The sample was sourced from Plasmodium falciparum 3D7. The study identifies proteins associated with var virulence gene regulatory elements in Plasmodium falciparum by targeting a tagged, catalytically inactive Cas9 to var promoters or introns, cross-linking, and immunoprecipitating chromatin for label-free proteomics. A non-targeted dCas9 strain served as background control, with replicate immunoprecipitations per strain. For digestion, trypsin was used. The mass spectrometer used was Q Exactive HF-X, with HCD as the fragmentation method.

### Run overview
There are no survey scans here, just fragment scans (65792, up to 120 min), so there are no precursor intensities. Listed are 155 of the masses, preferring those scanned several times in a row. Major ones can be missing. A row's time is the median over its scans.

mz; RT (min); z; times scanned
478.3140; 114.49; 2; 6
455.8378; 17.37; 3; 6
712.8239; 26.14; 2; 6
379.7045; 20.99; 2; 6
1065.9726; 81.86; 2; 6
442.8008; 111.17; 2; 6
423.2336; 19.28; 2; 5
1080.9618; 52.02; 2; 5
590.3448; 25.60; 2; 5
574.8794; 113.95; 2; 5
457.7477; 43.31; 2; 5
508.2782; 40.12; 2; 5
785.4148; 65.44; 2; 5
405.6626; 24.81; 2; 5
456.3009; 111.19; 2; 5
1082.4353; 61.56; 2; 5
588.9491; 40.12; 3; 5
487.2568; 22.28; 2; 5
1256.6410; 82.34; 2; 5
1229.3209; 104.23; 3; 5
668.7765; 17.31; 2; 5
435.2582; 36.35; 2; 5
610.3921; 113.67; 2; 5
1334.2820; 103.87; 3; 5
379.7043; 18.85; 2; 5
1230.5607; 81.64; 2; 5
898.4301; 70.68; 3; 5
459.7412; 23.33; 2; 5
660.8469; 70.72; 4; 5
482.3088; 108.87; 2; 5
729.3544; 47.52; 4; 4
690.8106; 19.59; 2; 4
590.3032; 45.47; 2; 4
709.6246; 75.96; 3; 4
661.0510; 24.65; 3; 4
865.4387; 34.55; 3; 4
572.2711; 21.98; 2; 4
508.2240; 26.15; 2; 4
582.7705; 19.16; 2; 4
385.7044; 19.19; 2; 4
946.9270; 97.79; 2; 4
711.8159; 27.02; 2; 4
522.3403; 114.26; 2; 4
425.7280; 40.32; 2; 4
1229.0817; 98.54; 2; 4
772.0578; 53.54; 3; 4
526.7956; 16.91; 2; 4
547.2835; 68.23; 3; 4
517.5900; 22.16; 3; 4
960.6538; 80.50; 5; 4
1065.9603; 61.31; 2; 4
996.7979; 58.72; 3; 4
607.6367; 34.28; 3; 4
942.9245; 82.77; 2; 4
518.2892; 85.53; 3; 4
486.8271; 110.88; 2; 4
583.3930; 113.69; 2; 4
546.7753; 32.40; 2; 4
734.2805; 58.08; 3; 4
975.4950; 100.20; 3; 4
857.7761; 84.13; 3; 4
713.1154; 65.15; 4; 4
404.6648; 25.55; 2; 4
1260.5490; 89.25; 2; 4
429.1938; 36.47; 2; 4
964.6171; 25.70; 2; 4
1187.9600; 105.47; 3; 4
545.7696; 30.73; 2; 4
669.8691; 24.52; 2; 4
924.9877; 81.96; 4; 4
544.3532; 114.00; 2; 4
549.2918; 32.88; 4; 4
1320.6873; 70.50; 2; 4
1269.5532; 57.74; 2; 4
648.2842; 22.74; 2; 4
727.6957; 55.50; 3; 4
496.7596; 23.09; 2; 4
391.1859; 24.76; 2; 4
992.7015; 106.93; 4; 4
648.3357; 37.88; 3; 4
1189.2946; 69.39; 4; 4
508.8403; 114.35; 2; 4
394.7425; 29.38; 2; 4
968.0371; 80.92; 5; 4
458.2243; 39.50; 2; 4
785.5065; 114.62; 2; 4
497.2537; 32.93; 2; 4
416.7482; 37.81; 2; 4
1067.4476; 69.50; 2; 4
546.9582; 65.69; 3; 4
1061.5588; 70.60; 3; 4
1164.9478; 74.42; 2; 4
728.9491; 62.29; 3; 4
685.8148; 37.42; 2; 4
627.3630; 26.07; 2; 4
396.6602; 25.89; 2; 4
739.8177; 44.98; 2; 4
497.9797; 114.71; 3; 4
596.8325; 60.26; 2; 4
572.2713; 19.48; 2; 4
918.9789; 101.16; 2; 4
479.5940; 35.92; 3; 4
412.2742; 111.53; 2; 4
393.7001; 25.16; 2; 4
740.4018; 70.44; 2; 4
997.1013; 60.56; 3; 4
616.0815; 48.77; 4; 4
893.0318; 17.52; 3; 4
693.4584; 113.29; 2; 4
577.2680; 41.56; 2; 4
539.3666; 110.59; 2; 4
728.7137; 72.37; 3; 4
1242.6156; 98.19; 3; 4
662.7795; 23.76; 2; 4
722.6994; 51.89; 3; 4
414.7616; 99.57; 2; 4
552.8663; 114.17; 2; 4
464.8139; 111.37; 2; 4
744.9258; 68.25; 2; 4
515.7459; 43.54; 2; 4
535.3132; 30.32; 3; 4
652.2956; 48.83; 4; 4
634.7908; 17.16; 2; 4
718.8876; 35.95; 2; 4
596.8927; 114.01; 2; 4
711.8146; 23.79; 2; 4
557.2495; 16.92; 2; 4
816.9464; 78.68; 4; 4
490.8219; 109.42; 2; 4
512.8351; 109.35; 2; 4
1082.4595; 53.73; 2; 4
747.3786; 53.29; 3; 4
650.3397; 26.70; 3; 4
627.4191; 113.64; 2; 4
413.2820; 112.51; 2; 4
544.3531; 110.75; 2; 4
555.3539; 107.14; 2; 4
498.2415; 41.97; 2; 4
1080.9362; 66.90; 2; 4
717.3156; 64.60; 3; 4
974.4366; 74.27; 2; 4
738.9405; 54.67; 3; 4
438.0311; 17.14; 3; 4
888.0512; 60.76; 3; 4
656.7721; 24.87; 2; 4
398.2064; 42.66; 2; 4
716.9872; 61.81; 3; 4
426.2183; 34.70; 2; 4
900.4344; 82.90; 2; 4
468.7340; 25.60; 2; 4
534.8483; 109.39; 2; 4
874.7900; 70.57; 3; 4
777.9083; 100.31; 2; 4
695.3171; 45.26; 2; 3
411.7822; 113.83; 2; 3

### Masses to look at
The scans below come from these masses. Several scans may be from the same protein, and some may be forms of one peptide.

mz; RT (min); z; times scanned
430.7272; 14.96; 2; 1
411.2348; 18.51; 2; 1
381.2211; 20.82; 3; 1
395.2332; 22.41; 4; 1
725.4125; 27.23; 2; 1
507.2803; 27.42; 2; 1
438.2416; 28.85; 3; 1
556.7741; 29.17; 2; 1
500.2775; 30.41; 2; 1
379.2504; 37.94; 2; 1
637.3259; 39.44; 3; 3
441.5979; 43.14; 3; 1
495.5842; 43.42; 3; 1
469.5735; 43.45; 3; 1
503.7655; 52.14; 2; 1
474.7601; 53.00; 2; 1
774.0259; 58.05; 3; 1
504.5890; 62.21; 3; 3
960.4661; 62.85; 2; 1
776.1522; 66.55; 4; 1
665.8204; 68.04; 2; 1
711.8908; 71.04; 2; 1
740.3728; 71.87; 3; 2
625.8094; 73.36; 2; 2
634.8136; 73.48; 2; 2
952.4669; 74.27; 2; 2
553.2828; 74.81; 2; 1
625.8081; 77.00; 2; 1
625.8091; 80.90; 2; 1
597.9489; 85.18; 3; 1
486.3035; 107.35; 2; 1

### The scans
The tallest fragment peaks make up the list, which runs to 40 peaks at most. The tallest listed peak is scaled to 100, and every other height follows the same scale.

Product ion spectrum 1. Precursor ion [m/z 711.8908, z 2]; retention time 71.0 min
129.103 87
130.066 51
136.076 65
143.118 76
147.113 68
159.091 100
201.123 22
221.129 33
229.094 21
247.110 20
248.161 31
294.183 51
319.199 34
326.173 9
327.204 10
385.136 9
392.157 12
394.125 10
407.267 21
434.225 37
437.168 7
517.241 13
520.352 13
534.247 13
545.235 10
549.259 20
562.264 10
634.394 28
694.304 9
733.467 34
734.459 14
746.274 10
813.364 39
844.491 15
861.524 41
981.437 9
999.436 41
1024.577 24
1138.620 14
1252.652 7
Sequence: GLNNYQVNLLFK (0.99)
Protein: Bromodomain protein 2, putative (PF3D7_1212900, Q8I5S4)
Explained peaks:
y1-H2O 129.10
Y immonium 136.08
a2 143.12
y1 147.11
int(NN) 229.09
y2 294.18
int(VNL) 327.20
int(NNY) 392.16
y3 407.27
y4 520.35
b5-NH3 545.24
b5 562.26
y5 634.39
y6 733.47
y7-NH3 844.49
y7 861.52
y8 1024.58
y9 1138.62

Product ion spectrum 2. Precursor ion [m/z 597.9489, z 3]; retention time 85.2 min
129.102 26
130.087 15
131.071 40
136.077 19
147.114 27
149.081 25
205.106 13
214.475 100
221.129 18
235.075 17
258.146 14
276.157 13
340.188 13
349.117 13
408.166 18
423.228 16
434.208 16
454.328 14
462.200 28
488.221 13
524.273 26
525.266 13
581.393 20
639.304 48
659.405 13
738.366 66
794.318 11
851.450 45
Sequence: SM[Oxidation]NIMNSFLVDTFEK (0.99)
Protein: Histone H2B (PF3D7_1105100, Q8IIV1)
Explained peaks:
y1-H2O 129.10
y1-NH3 130.09
y1 147.11
b2 235.08
y2-H2O 258.15
y2 276.16
b3 349.12
y3 423.23
a4 434.21
b4 462.20
y4 524.27
y5 639.30
y6 738.37
b7 794.32
y7 851.45

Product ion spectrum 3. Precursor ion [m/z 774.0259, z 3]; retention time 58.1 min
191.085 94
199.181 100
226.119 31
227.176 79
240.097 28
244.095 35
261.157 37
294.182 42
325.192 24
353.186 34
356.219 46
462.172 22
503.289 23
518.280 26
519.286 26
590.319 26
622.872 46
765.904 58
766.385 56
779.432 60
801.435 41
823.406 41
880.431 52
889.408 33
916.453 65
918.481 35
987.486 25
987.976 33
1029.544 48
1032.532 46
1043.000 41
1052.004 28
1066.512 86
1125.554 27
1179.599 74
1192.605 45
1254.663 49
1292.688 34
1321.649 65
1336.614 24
Sequence: SMQDVVEDYKSKYEDEINK (0.90)
Explained peaks:
a2 191.09
y2 261.16
b4 462.17
y4 503.29
y12++ 766.39
y14++ 880.43
y16++ 987.49
y17-NH3++ 1043.00
y9 1125.55

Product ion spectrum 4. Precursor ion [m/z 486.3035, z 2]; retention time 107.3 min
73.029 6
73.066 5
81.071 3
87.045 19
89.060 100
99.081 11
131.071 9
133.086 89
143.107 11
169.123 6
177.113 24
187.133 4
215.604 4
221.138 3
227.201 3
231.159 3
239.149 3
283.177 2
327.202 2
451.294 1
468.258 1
Sequence: not identified

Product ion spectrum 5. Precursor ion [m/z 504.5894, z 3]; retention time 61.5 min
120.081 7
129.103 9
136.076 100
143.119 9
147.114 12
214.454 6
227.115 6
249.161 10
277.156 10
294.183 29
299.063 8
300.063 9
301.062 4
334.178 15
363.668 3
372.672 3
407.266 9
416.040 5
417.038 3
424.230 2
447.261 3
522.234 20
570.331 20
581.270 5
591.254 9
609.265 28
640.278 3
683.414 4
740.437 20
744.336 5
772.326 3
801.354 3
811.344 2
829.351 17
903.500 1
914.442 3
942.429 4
Sequence: SRYDSYGLYIFK (0.99)
Protein: Histone H2B (PF3D7_1105100, Q8IIV1)
Explained peaks:
F immonium 120.08
y1-H2O 129.10
Y immonium 136.08
y1 147.11
b2-NH3 227.12
y2-NH3 277.16
y2 294.18
int(YGL) 334.18
y3 407.27
int(GLYI) 447.26
b4 522.23
y4 570.33
a5 581.27
b5-H2O 591.25
b5 609.27
y5 683.41
y6 740.44
a6 744.34
b6 772.33
a7 801.35
b7-H2O 811.34
b7 829.35
y7 903.50
a8 914.44
b8 942.43

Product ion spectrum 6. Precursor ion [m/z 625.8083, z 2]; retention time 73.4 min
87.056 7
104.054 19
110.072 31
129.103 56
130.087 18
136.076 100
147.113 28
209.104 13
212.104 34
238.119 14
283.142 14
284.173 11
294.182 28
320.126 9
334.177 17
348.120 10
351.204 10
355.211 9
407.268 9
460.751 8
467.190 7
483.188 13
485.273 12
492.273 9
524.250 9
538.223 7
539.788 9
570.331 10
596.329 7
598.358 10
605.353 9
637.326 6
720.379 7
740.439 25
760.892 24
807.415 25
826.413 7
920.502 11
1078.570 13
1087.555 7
Compared with scan 5, the neutral mass is about 261.14 Da lighter. Shared peaks include that scan's y1, y2, y3, y4 and y6. Moved by the same mass: that scan's b5 to 348.12 (b3 here).
Sequence: YDS[Dehydrated]YGLYIFK (0.55); else YD[Dehydrated]SYGLYIFK (0.35)
Protein: Histone H2B (PF3D7_1105100, Q8IIV1)
Explained peaks for the leading candidate:
y1-H2O 129.10
y1-NH3 130.09
Y immonium 136.08
y1 147.11
y2 294.18
a3 320.13
int(YGL) 334.18
b3 348.12
y3 407.27
y4 570.33
y6 740.44
y9 1087.56

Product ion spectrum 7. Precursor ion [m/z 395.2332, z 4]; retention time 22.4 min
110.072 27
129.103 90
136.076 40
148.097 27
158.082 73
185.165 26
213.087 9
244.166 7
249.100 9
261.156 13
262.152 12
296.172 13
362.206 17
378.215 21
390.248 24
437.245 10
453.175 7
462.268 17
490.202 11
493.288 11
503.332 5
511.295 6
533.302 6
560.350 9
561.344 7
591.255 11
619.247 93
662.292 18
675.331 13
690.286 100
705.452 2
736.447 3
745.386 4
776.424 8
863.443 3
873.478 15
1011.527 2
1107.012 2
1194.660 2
Sequence: VLKQVHPDTGISRK (0.90)
Protein: Histone H2B (PF3D7_1105100, Q8IIV1)
Explained peaks:
H immonium 110.07
y1-H2O 129.10
a2 185.17
y3 390.25
y8++ 437.25
y4 503.33
y5 560.35
b6 705.45
y7 776.42
y8 873.48

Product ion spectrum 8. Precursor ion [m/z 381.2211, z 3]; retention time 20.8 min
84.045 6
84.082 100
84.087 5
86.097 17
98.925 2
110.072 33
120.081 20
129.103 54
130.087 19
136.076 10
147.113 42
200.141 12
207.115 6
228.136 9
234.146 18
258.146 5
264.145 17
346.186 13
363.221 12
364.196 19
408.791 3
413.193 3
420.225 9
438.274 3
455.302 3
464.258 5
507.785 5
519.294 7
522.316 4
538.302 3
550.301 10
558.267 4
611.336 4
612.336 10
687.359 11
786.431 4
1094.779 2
Sequence: KNLVHFQQK (0.99)
Protein: 60S ribosomal protein L24, putative (PF3D7_1309100, Q8IEM3)
Explained peaks:
Q-NH3 immonium 84.05
K-NH3 immonium 84.08
L/I immonium 86.10
H immonium 110.07
F immonium 120.08
y1-H2O 129.10
y1-NH3 130.09
y1 147.11
y2-NH3 258.15
int(HFQ) 413.19
b4-NH3 438.27
b4 455.30
y4 550.30
y5 687.36
y6 786.43

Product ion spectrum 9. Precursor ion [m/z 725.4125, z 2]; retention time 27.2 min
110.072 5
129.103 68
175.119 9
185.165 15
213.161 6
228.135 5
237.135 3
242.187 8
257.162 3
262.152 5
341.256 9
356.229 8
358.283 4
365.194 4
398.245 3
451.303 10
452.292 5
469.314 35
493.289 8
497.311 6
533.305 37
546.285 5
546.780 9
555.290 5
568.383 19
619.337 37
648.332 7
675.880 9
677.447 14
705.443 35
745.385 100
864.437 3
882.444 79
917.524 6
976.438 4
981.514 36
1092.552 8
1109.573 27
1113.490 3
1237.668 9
Against scan 7, the neutral mass is about 128.09 Da lighter. The peaks in common include that scan's b6. Moved by the same mass: that scan's y3 to 262.15 (y2 here), y7 to 648.33 (y6 here), y8 to 745.39 (y7 here).
Sequence: VLKQVHPDTGISR (0.99)
Protein: Histone H2B (PF3D7_1105100, Q8IIV1)
Explained peaks:
H immonium 110.07
y1 175.12
a2 185.17
b2 213.16
int(QV) 228.14
int(VH) 237.14
int(LK) 242.19
int(KQ) 257.16
y2 262.15
b3 341.26
int(KQV) 356.23
int(QVH) 365.19
b4-H2O 451.30
b4-NH3 452.29
b4 469.31
int(KQVH) 493.29
y5 533.31
y10-H2O++ 546.29
y10-NH3++ 546.78
y10++ 555.29
b5 568.38
y11++ 619.34
y6 648.33
y12++ 675.88
a6 677.45
b6 705.44
y7 745.39
y8-H2O 864.44
y8 882.44
b8 917.52
y9 981.51
y10-NH3 1092.55
y10 1109.57
y11 1237.67

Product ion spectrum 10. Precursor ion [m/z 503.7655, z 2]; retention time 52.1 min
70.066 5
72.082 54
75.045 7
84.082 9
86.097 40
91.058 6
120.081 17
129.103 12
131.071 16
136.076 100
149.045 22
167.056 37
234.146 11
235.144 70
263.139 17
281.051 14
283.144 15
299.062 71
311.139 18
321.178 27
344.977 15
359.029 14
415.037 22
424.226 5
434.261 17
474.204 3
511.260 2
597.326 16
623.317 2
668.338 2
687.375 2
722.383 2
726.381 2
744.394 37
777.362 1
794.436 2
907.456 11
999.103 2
Sequence: VYFYLSSK (0.99)
Protein: 60S ribosomal protein L24, putative (PF3D7_1309100, Q8IEM3)
Explained peaks:
V immonium 72.08
K-NH3 immonium 84.08
L/I immonium 86.10
F immonium 120.08
y1-H2O 129.10
Y immonium 136.08
y2 234.15
a2 235.14
b2 263.14
int(YF-CO) 283.14
int(YF) 311.14
y3 321.18
int(FYL) 424.23
y4 434.26
int(YFY) 474.20
int(FYLS) 511.26
y5 597.33
b5-H2O 668.34
y6-H2O 726.38
y6 744.39
y7 907.46

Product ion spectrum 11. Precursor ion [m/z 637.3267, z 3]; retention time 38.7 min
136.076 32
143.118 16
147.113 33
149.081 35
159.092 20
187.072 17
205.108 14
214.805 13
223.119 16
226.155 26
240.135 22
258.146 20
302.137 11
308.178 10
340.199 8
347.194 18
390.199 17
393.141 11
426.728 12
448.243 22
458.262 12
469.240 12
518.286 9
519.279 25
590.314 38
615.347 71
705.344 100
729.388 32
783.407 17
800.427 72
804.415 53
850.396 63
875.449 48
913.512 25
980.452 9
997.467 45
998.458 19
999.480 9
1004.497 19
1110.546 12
Sequence: KESLYNDFIANPKNEK (0.99)
Protein: TMEM205-like domain-containing protein (PF3D7_1237700, Q8I546)
Explained peaks:
Y immonium 136.08
y1 147.11
int(PK) 226.16
b2-H2O 240.14
b2 258.15
y5++ 308.18
int(NPK) 340.20
y3 390.20
int(YND) 393.14
b4 458.26
int(PKNE) 469.24
y5 615.35
y6 729.39
y13++ 783.41
y7 800.43
b7 850.40
y8 913.51
b8 997.47
b9 1110.55

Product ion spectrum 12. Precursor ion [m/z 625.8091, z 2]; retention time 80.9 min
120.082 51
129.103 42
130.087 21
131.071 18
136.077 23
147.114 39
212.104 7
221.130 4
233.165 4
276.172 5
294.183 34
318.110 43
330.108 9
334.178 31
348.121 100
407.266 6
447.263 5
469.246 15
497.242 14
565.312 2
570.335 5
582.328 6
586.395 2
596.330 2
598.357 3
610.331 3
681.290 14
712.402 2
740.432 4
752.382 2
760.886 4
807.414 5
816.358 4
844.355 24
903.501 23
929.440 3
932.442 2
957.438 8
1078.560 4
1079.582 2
Relative to scan 5, this peptide measures about 261.14 Da lighter. The peaks in common include scan 5's y1, y2, y3, y4, y6 and y7. Moved by the same mass: that scan's b5 to 348.12 (b3 here), b8 to 681.29 (b6 here).
Sequence: YDS[Dehydrated]YGLYIFK (0.55); else YD[Dehydrated]SYGLYIFK (0.35)
Protein: Histone H2B (PF3D7_1105100, Q8IIV1)
Explained peaks for the leading candidate:
F immonium 120.08
y1-H2O 129.10
y1-NH3 130.09
Y immonium 136.08
y1 147.11
y2-H2O 276.17
y2 294.18
b3-H2O 330.11
int(YGL) 334.18
b3 348.12
y3 407.27
int(GLYI) 447.26
int(YGLY) 497.24
y4 570.34
b6 681.29
y6 740.43
a7 816.36
b7 844.36
y7 903.50
a8 929.44
b8 957.44

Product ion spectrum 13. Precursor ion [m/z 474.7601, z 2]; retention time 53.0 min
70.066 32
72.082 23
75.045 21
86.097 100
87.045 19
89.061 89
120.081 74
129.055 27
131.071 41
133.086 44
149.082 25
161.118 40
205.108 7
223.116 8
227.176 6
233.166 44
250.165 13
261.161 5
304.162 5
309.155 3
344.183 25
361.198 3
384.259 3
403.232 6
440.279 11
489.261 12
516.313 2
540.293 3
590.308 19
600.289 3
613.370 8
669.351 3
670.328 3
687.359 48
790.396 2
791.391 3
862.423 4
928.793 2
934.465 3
Sequence: LFPTQWR via the M+1 peak (0.95)
Protein: Pre-mRNA-splicing factor CEF1, putative (PF3D7_1033600, Q7KQL1)
Explained peaks:
P immonium 70.07
L/I immonium 86.10
F immonium 120.08
a2 233.17
b2 261.16
y5++ 344.18
y2 361.20
y3 489.26
y4 590.31
y5-H2O 669.35
y5-NH3 670.33
y5 687.36

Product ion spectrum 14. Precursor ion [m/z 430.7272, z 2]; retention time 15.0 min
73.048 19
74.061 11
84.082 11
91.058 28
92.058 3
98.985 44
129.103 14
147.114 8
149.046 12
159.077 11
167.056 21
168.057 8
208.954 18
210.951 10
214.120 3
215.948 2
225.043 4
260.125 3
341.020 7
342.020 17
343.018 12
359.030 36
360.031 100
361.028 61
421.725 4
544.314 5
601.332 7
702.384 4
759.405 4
Sequence: TGTGPDGKK (0.90)
Protein: Histone H2B (PF3D7_1105100, Q8IIV1)
Explained peaks:
a1 74.06
K-NH3 immonium 84.08
y1-H2O 129.10
y1 147.11
b2 159.08
b3 260.13
parent-H2O++ 421.73
y5 544.31
y6 601.33
y7 702.38
y8 759.41

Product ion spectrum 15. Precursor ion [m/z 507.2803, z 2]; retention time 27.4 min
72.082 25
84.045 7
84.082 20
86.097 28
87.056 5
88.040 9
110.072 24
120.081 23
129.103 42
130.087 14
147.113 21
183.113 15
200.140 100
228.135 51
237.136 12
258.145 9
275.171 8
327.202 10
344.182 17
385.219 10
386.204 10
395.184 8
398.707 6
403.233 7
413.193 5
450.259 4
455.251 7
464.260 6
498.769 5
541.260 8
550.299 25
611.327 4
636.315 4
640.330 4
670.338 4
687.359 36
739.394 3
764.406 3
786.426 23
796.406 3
Against scan 8, the neutral mass is about 128.10 Da lighter. Recurring here: that scan's y1, y4, y5 and y6. Shifted by that mass: that scan's b4 to 327.20 (b3 here).
Sequence: NLVHFQQK (0.99)
Protein: 60S ribosomal protein L24, putative (PF3D7_1309100, Q8IEM3)
Explained peaks:
V immonium 72.08
Q-NH3 immonium 84.05
K-NH3 immonium 84.08
L/I immonium 86.10
a1 87.06
H immonium 110.07
F immonium 120.08
y1-H2O 129.10
y1-NH3 130.09
y1 147.11
a2 200.14
b2 228.14
int(VH) 237.14
y2-NH3 258.15
y2 275.17
b3 327.20
y5++ 344.18
y3-H2O 385.22
y3-NH3 386.20
y3 403.23
int(HFQ) 413.19
y7++ 450.26
b4 464.26
parent-NH3++ 498.77
y4 550.30
b5 611.33
y5-NH3 670.34
y5 687.36
b6 739.39
y6 786.43

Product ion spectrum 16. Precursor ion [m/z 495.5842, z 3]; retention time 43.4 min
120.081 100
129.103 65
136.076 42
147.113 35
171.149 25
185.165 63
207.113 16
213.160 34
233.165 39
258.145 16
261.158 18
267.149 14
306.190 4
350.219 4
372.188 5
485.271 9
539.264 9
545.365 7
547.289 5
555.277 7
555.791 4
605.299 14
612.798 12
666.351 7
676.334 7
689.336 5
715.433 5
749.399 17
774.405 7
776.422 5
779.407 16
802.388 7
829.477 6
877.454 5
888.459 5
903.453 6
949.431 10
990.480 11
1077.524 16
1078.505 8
Sequence: IFFSSENIRDEK (0.99)
Protein: ATP-dependent RNA helicase (PF3D7_0521700, Q8I3P6)
Explained peaks:
F immonium 120.08
y1-H2O 129.10
y1 147.11
a2 233.17
y2-H2O 258.15
b2 261.16
y9++ 539.26
y4 547.29
b10++ 605.30
y10++ 612.80
y6 774.41
y7 903.45
y8 990.48
y9 1077.52

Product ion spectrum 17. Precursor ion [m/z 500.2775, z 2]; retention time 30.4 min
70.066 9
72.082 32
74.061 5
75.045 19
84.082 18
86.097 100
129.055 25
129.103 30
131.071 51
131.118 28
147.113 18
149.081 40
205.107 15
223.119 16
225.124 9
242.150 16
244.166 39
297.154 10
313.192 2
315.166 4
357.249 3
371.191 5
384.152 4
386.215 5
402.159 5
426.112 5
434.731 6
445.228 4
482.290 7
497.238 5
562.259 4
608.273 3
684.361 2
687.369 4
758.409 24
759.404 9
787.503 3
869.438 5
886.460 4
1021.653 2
Sequence: LQADNTLPK (0.99)
Protein: Dicarboxylate/tricarboxylate carrier (PF3D7_0823900, Q8IB73)
Explained peaks:
P immonium 70.07
T immonium 74.06
K-NH3 immonium 84.08
L/I immonium 86.10
y1-H2O 129.10
y1 147.11
b2-NH3 225.12
b2 242.15
y2 244.17
b3 313.19
y3 357.25
y7-NH3++ 371.19
y8-H2O++ 434.73
y6 687.37
y7 758.41
y8-NH3 869.44
y8 886.46

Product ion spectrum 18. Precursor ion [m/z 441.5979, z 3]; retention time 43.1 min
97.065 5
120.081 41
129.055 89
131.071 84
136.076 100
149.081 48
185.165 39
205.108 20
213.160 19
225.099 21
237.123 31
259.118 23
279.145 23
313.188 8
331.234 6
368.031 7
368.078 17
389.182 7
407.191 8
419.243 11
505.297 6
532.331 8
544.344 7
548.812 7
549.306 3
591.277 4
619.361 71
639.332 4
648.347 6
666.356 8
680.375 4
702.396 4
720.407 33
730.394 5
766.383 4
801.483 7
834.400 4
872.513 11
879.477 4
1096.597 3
Sequence: LISHAGSLVNLAK (0.90)
Protein: Nucleolar protein 56 (PF3D7_1118500, Q8III3)
Explained peaks:
y3 331.23
y10++ 505.30
y5 544.34
y11++ 548.81
b7-H2O 648.35
b7 666.36
y8 801.48
y9 872.51
y11 1096.60

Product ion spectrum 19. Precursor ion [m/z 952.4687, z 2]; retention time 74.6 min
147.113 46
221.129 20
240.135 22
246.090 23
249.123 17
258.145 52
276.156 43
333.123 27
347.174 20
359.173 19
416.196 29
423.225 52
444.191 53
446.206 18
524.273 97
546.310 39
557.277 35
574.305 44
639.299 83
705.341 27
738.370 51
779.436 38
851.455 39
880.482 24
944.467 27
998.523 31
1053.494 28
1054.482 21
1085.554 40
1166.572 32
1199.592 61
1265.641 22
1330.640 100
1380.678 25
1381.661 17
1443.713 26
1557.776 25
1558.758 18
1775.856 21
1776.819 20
Compared with scan 2, this peptide measures about 112.10 Da heavier. Recurring here: scan 2's y1, y2, y3, y4, y5, y6 and y7. Moved by the same mass: scan 2's b2 to 347.17 (b3 here), b4 to 574.31 (b5 here).
Sequence: KSMNIMNSFLVDTFEK (0.99)
Protein: Histone H2B (PF3D7_1105100, Q8IIV1)
Explained peaks:
y1 147.11
int(TF-CO) 221.13
int(MN) 246.09
int(TF) 249.12
y2-H2O 258.15
y2 276.16
int(SMN) 333.12
b3 347.17
int(MNI) 359.17
y3 423.23
b4-NH3 444.19
int(SMNI) 446.21
y4 524.27
a5 546.31
b5-NH3 557.28
b5 574.31
y5 639.30
b6 705.34
y6 738.37
y7 851.46
y8 998.52
b9 1053.49
y9 1085.55
b10 1166.57
y10 1199.59
b11 1265.64
y11 1330.64
b12 1380.68
y12 1443.71
y13 1557.78
y15 1775.86

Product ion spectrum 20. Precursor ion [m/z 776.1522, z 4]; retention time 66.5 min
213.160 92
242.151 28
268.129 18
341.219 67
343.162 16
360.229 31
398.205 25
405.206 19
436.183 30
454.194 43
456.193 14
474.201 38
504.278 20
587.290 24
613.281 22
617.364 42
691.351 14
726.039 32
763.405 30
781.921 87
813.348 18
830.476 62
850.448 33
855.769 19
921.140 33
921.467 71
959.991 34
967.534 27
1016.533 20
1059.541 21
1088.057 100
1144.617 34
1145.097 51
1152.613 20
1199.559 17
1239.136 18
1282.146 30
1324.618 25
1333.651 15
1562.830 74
Sequence: VIQPTSGMIGSLSMHPELANAHNVIVTER (0.99)
Protein: Desmoglein-1 (DSG1, Q02413, Homo sapiens), a common contaminant
Explained peaks:
b2 213.16
int(IQ) 242.15
b3 341.22
int(PTSG) 343.16
y3 405.21
int(PTSGM) 474.20
y4 504.28
int(PTSGMI) 587.29
y5 617.36
y21+++ 763.41
y14++ 781.92
y7 830.48
y15++ 850.45
y26+++ 921.14
y26+++ M+1 921.47
y8 967.53
y19++ 1059.54
y20++ 1088.06
y10 1152.61
y24++ 1282.15
y14 1562.83

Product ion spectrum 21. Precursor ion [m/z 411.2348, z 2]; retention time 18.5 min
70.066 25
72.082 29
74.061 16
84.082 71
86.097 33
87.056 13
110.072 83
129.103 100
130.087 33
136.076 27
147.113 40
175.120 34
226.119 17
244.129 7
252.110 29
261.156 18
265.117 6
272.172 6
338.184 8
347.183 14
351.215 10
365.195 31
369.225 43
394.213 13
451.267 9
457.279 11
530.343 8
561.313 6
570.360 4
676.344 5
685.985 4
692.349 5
Sequence: HNIPVNK (0.98)
Protein: RNA helicase (PF3D7_1231600, Q8I5A4)
Explained peaks:
P immonium 70.07
V immonium 72.08
K-NH3 immonium 84.08
L/I immonium 86.10
N immonium 87.06
H immonium 110.07
y1-H2O 129.10
y1-NH3 130.09
y1 147.11
y2-NH3 244.13
b2 252.11
y2 261.16
b6++ 338.18
b3-H2O 347.18
b3 365.20
y4 457.28
b5 561.31
y5 570.36

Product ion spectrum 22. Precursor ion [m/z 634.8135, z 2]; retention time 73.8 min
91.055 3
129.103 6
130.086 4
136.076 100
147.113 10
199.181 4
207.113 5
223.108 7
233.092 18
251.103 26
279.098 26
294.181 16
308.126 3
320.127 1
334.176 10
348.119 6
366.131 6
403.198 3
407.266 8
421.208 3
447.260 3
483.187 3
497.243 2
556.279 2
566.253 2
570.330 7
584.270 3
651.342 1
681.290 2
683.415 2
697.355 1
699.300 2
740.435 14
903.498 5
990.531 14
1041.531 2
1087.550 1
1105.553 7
Against scan 5, the neutral mass is about 243.13 Da lighter. Shared peaks include scan 5's y1, y2, y3, y4, y5, y6 and y7. Shifted by that mass: scan 5's b4 to 279.10 (b2 here), b5 to 366.13 (b3 here), b8 to 699.30 (b6 here).
Sequence: YDSYGLYIFK (0.99)
Protein: Histone H2B (PF3D7_1105100, Q8IIV1)
Explained peaks:
y1-H2O 129.10
y1-NH3 130.09
Y immonium 136.08
y1 147.11
a2 251.10
b2 279.10
y2 294.18
int(SYG) 308.13
int(YGL) 334.18
b3-H2O 348.12
b3 366.13
y3 407.27
int(SYGL) 421.21
int(GLYI) 447.26
int(YGLY) 497.24
y4 570.33
b6-H2O 681.29
y5 683.42
b6 699.30
y6 740.44
y7 903.50
y8 990.53
y9-H2O 1087.55
y9 1105.55

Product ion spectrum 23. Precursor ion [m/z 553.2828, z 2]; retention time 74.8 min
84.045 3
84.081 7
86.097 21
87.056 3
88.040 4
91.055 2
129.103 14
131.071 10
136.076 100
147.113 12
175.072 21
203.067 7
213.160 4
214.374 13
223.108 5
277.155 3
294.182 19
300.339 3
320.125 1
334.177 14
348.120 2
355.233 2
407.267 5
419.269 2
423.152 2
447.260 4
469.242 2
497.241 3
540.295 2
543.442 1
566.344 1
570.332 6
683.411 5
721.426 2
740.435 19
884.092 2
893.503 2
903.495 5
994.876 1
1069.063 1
Against scan 22, the neutral mass is about 163.06 Da lighter. The peaks in common include that scan's y1, y2, y3, y4, y5, y6 and y7. Moved by the same mass: that scan's b3 to 203.07 (b2 here).
Sequence: DSYGLYIFK (0.99)
Protein: Histone H2B (PF3D7_1105100, Q8IIV1)
Explained peaks:
K-NH3 immonium 84.08
L/I immonium 86.10
a1 88.04
y1-H2O 129.10
Y immonium 136.08
y1 147.11
a2 175.07
b2 203.07
y2-NH3 277.16
y2 294.18
int(YGL) 334.18
b3-H2O 348.12
y3 407.27
b4 423.15
int(GLYI) 447.26
int(YGLY) 497.24
y4 570.33
y5 683.41
y6 740.44
y7 903.50

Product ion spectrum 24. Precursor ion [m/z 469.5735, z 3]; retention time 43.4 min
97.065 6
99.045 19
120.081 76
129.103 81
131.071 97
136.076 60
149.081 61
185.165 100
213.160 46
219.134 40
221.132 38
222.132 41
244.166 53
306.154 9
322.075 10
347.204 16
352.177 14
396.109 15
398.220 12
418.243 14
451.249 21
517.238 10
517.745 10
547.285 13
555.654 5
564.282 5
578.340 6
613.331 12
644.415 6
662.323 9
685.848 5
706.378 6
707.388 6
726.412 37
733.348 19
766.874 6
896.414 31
Sequence: IFLHYADEATAR (0.99)
Protein: Splicing factor U2AF large subunit, putative (PF3D7_1468800, Q8IKE9)
Explained peaks:
F immonium 120.08
Y immonium 136.08
y3 347.20
int(FLH) 398.22
y4 418.24
y9++ 517.24
y5 547.29
y7 733.35
y8 896.41

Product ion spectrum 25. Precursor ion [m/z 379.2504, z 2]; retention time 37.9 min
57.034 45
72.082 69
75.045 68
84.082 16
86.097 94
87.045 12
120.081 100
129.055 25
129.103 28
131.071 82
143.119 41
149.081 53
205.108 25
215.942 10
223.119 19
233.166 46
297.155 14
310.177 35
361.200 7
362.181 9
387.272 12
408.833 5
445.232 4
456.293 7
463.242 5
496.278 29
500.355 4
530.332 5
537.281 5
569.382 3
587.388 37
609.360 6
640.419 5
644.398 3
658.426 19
Sequence: VASLLVR (0.98)
Protein: Pre-mRNA-splicing factor CEF1, putative (PF3D7_1033600, Q7KQL1)
Explained peaks:
V immonium 72.08
L/I immonium 86.10
a2 143.12
y3 387.27
y4 500.36
y5-H2O 569.38
y5 587.39
y6-H2O 640.42
y6 658.43

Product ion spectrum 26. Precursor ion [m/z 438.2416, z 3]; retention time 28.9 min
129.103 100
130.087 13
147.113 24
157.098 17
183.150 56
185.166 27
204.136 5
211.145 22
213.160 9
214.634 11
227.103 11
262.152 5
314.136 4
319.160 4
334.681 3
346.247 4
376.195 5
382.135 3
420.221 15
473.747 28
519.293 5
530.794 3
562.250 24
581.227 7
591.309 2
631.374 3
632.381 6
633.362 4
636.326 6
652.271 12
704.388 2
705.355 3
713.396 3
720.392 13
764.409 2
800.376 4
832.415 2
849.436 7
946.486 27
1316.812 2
Sequence: GVPLPESASEAKK (0.99)
Protein: TMEM205-like domain-containing protein (PF3D7_1237700, Q8I546)
Explained peaks:
a2 129.10
y1-NH3 130.09
y1 147.11
b2 157.10
int(PL-CO) 183.15
int(PL) 211.15
int(PE) 227.10
int(PES) 314.14
y3 346.25
y9++ 473.75
y6 633.36
y7 720.39
y8-NH3 832.42
y8 849.44
y9 946.49

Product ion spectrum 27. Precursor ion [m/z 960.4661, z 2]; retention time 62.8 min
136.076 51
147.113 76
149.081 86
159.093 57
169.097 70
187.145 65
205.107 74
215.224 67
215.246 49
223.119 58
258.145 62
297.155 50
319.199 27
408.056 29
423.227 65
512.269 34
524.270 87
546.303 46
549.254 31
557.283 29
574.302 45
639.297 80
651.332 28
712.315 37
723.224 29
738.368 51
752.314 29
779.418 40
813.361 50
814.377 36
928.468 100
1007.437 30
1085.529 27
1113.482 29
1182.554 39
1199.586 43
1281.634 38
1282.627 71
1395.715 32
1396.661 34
Relative to scan 19, this peptide measures about 15.99 Da heavier. Shared peaks include that scan's b5, y1, y3, y4, y5, y6 and y10. Shifted by that mass: scan 19's b10 to 1182.55, b11 to 1281.63, b12 to 1396.66.
Sequence: KSMNIM[Oxidation]NSFLVDTFEK (0.90)
Protein: Histone H2B (PF3D7_1105100, Q8IIV1)
Explained peaks:
y1 147.11
y2-H2O 258.15
y3 423.23
y4 524.27
b5-NH3 557.28
b5 574.30
y5 639.30
y6 738.37
b14-NH3++ 814.38
parent-CH4SO++ 928.47
b10 1182.55
y10 1199.59
b11 1281.63
y11-CH4SO 1282.63
y12-CH4SO 1395.72
b12 1396.66

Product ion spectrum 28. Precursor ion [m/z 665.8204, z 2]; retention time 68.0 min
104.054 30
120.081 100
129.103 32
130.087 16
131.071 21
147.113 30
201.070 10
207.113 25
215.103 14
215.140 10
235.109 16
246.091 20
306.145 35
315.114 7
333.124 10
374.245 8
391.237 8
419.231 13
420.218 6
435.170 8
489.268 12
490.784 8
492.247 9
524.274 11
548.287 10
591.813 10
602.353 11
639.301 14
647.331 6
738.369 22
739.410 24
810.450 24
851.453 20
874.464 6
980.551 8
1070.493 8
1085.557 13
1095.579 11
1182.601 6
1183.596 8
Relative to scan 19, the neutral mass is about 573.30 Da lighter. The peaks in common include scan 19's y1, y4, y5, y6, y7 and y9.
Sequence: MNSFLVDTFEK (0.99)
Protein: Histone H2B (PF3D7_1105100, Q8IIV1)
Explained peaks:
M immonium 104.05
F immonium 120.08
y1-H2O 129.10
y1-NH3 130.09
y1 147.11
int(SF-CO) 207.11
int(VD) 215.10
int(SF) 235.11
b2 246.09
b3-H2O 315.11
b3 333.12
y4 524.27
y5 639.30
y6 738.37
y7 851.45
y9 1085.56

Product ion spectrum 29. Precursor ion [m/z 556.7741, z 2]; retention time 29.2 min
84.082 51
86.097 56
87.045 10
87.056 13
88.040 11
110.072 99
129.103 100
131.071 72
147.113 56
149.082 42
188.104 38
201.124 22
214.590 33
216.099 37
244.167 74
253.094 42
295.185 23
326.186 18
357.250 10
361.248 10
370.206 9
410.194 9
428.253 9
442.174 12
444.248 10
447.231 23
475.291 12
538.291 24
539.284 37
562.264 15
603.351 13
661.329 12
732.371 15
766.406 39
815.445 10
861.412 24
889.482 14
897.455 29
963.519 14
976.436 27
Sequence: NTMYQNTIK (0.99)
Protein: 26S proteasome regulatory subunit RPN7, putative (PF3D7_1129200, Q8II71)
Explained peaks:
K-NH3 immonium 84.08
L/I immonium 86.10
a1 87.06
y1-H2O 129.10
y1 147.11
a2 188.10
b2 216.10
y3 361.25
y4 475.29
y5 603.35
y6 766.41
y7 897.46

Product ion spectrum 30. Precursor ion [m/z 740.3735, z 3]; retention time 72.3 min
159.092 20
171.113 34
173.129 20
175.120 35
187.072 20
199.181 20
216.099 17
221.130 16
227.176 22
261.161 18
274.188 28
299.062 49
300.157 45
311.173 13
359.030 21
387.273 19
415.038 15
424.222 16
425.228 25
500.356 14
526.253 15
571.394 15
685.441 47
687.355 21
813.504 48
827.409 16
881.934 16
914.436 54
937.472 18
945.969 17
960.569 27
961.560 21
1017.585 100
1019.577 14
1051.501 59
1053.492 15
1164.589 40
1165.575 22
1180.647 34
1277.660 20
Sequence: ISQQDQELIIHSYENFVR (0.99)
Protein: Uncharacterized protein PF3D7_1446700 (PF14_0444, Q8IL06)
Explained peaks:
a2 173.13
y1 175.12
y2 274.19
b3-H2O 311.17
y8++ 526.25
y11-NH3++ 687.36
y6 827.41
y14++ 881.93
y7 914.44
y15-NH3++ 937.47
y15++ 945.97
y8 1051.50
y9 1164.59
y10 1277.66

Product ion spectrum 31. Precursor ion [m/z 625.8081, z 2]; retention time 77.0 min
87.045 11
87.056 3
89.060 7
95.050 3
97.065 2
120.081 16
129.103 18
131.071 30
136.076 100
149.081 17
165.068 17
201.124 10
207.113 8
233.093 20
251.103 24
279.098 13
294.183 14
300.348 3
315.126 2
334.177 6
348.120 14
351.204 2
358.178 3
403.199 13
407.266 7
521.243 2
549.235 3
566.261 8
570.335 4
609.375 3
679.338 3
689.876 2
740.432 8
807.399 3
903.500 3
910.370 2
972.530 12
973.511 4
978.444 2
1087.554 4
Compared with scan 22, the neutral mass is about 18.01 Da lighter. The peaks in common include scan 22's b2, y2, y3, y4, y6 and y7. Shifted by that mass: that scan's b3 to 348.12, y8 to 972.53, y9 to 1087.55.
Sequence: YDS[Dehydrated]YGLYIFK (0.90)
Protein: Histone H2B (PF3D7_1105100, Q8IIV1)
Explained peaks:
F immonium 120.08
y1-H2O 129.10
Y immonium 136.08
int(S[Dehydrated]Y) 233.09
a2 251.10
b2 279.10
y2 294.18
int(YGL) 334.18
b3 348.12
int(S[Dehydrated]YGL) 403.20
y3 407.27
y4 570.34
y6 740.43
y7 903.50
y8 972.53
y9 1087.55

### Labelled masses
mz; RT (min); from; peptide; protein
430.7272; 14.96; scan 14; TGTGPDGKK; Histone H2B (Q8IIV1)
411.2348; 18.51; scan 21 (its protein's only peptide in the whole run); HNIPVNK; RNA helicase (Q8I5A4) (rests on one peptide)
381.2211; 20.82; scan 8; KNLVHFQQK; 60S ribosomal protein L24, putative (Q8IEM3)
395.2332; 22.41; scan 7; VLKQVHPDTGISRK; Histone H2B (Q8IIV1)
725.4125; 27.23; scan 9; VLKQVHPDTGISR; Histone H2B (Q8IIV1)
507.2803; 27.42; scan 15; NLVHFQQK; 60S ribosomal protein L24, putative (Q8IEM3)
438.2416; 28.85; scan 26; GVPLPESASEAKK; TMEM205-like domain-containing protein (Q8I546)
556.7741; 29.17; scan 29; NTMYQNTIK; 26S proteasome regulatory subunit RPN7, putative (Q8II71)
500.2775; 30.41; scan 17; LQADNTLPK; Dicarboxylate/tricarboxylate carrier (Q8IB73)
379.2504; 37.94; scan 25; VASLLVR; Pre-mRNA-splicing factor CEF1, putative (Q7KQL1)
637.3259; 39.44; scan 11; KESLYNDFIANPKNEK; TMEM205-like domain-containing protein (Q8I546)
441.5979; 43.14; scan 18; LISHAGSLVNLAK; Nucleolar protein 56 (Q8III3)
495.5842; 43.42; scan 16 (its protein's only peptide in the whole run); IFFSSENIRDEK; ATP-dependent RNA helicase (Q8I3P6) (rests on one peptide)
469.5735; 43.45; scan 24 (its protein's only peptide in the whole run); IFLHYADEATAR; Splicing factor U2AF large subunit, putative (Q8IKE9) (rests on one peptide)
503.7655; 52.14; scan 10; VYFYLSSK; 60S ribosomal protein L24, putative (Q8IEM3)
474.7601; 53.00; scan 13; LFPTQWR via the M+1 peak; Pre-mRNA-splicing factor CEF1, putative (Q7KQL1)
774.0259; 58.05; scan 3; SMQDVVEDYKSKYEDEINK; -
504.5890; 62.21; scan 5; SRYDSYGLYIFK; Histone H2B (Q8IIV1)
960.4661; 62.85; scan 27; KSMNIM[Oxidation]NSFLVDTFEK; Histone H2B (Q8IIV1)
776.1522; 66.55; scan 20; VIQPTSGMIGSLSMHPELANAHNVIVTER; DSG1 of Homo sapiens, a contaminant
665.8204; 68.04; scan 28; MNSFLVDTFEK; Histone H2B (Q8IIV1)
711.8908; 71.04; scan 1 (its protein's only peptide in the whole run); GLNNYQVNLLFK; Bromodomain protein 2, putative (Q8I5S4) (rests on one peptide)
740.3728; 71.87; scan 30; ISQQDQELIIHSYENFVR; PF14_0444
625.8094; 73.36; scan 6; YDS[Dehydrated]YGLYIFK (site uncertain); Histone H2B (Q8IIV1)
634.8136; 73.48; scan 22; YDSYGLYIFK; Histone H2B (Q8IIV1)
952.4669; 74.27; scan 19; KSMNIMNSFLVDTFEK; Histone H2B (Q8IIV1)
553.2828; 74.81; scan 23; DSYGLYIFK; Histone H2B (Q8IIV1)
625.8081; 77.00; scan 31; YDS[Dehydrated]YGLYIFK; Histone H2B (Q8IIV1)
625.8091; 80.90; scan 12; YDS[Dehydrated]YGLYIFK (site uncertain); Histone H2B (Q8IIV1)
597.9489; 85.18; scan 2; SM[Oxidation]NIMNSFLVDTFEK; Histone H2B (Q8IIV1)
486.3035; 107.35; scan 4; not assigned; -

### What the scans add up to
- Scans 2, 5, 6, 7, 9, 12, 14, 19, 22, 23, 27, 28 and 31: 9 peptides of Histone H2B (PF3D7_1105100, Q8IIV1). These scans cover residues 12-20 and 25-65 of its 117 residues.
- Scans 8, 10 and 15: 3 peptides of 60S ribosomal protein L24, putative (PF3D7_1309100, Q8IEM3). These scans cover residues 35-42 and 132-140 of its 162 residues.
- Scans 11 and 26: 2 peptides of TMEM205-like domain-containing protein (PF3D7_1237700, Q8I546). These scans cover residues 71-83 and 159-174 of its 210 residues.
- Scans 13 and 25: 2 peptides of Pre-mRNA-splicing factor CEF1, putative (PF3D7_1033600, Q7KQL1). These scans cover residues 33-39 and 76-82 of its 915 residues.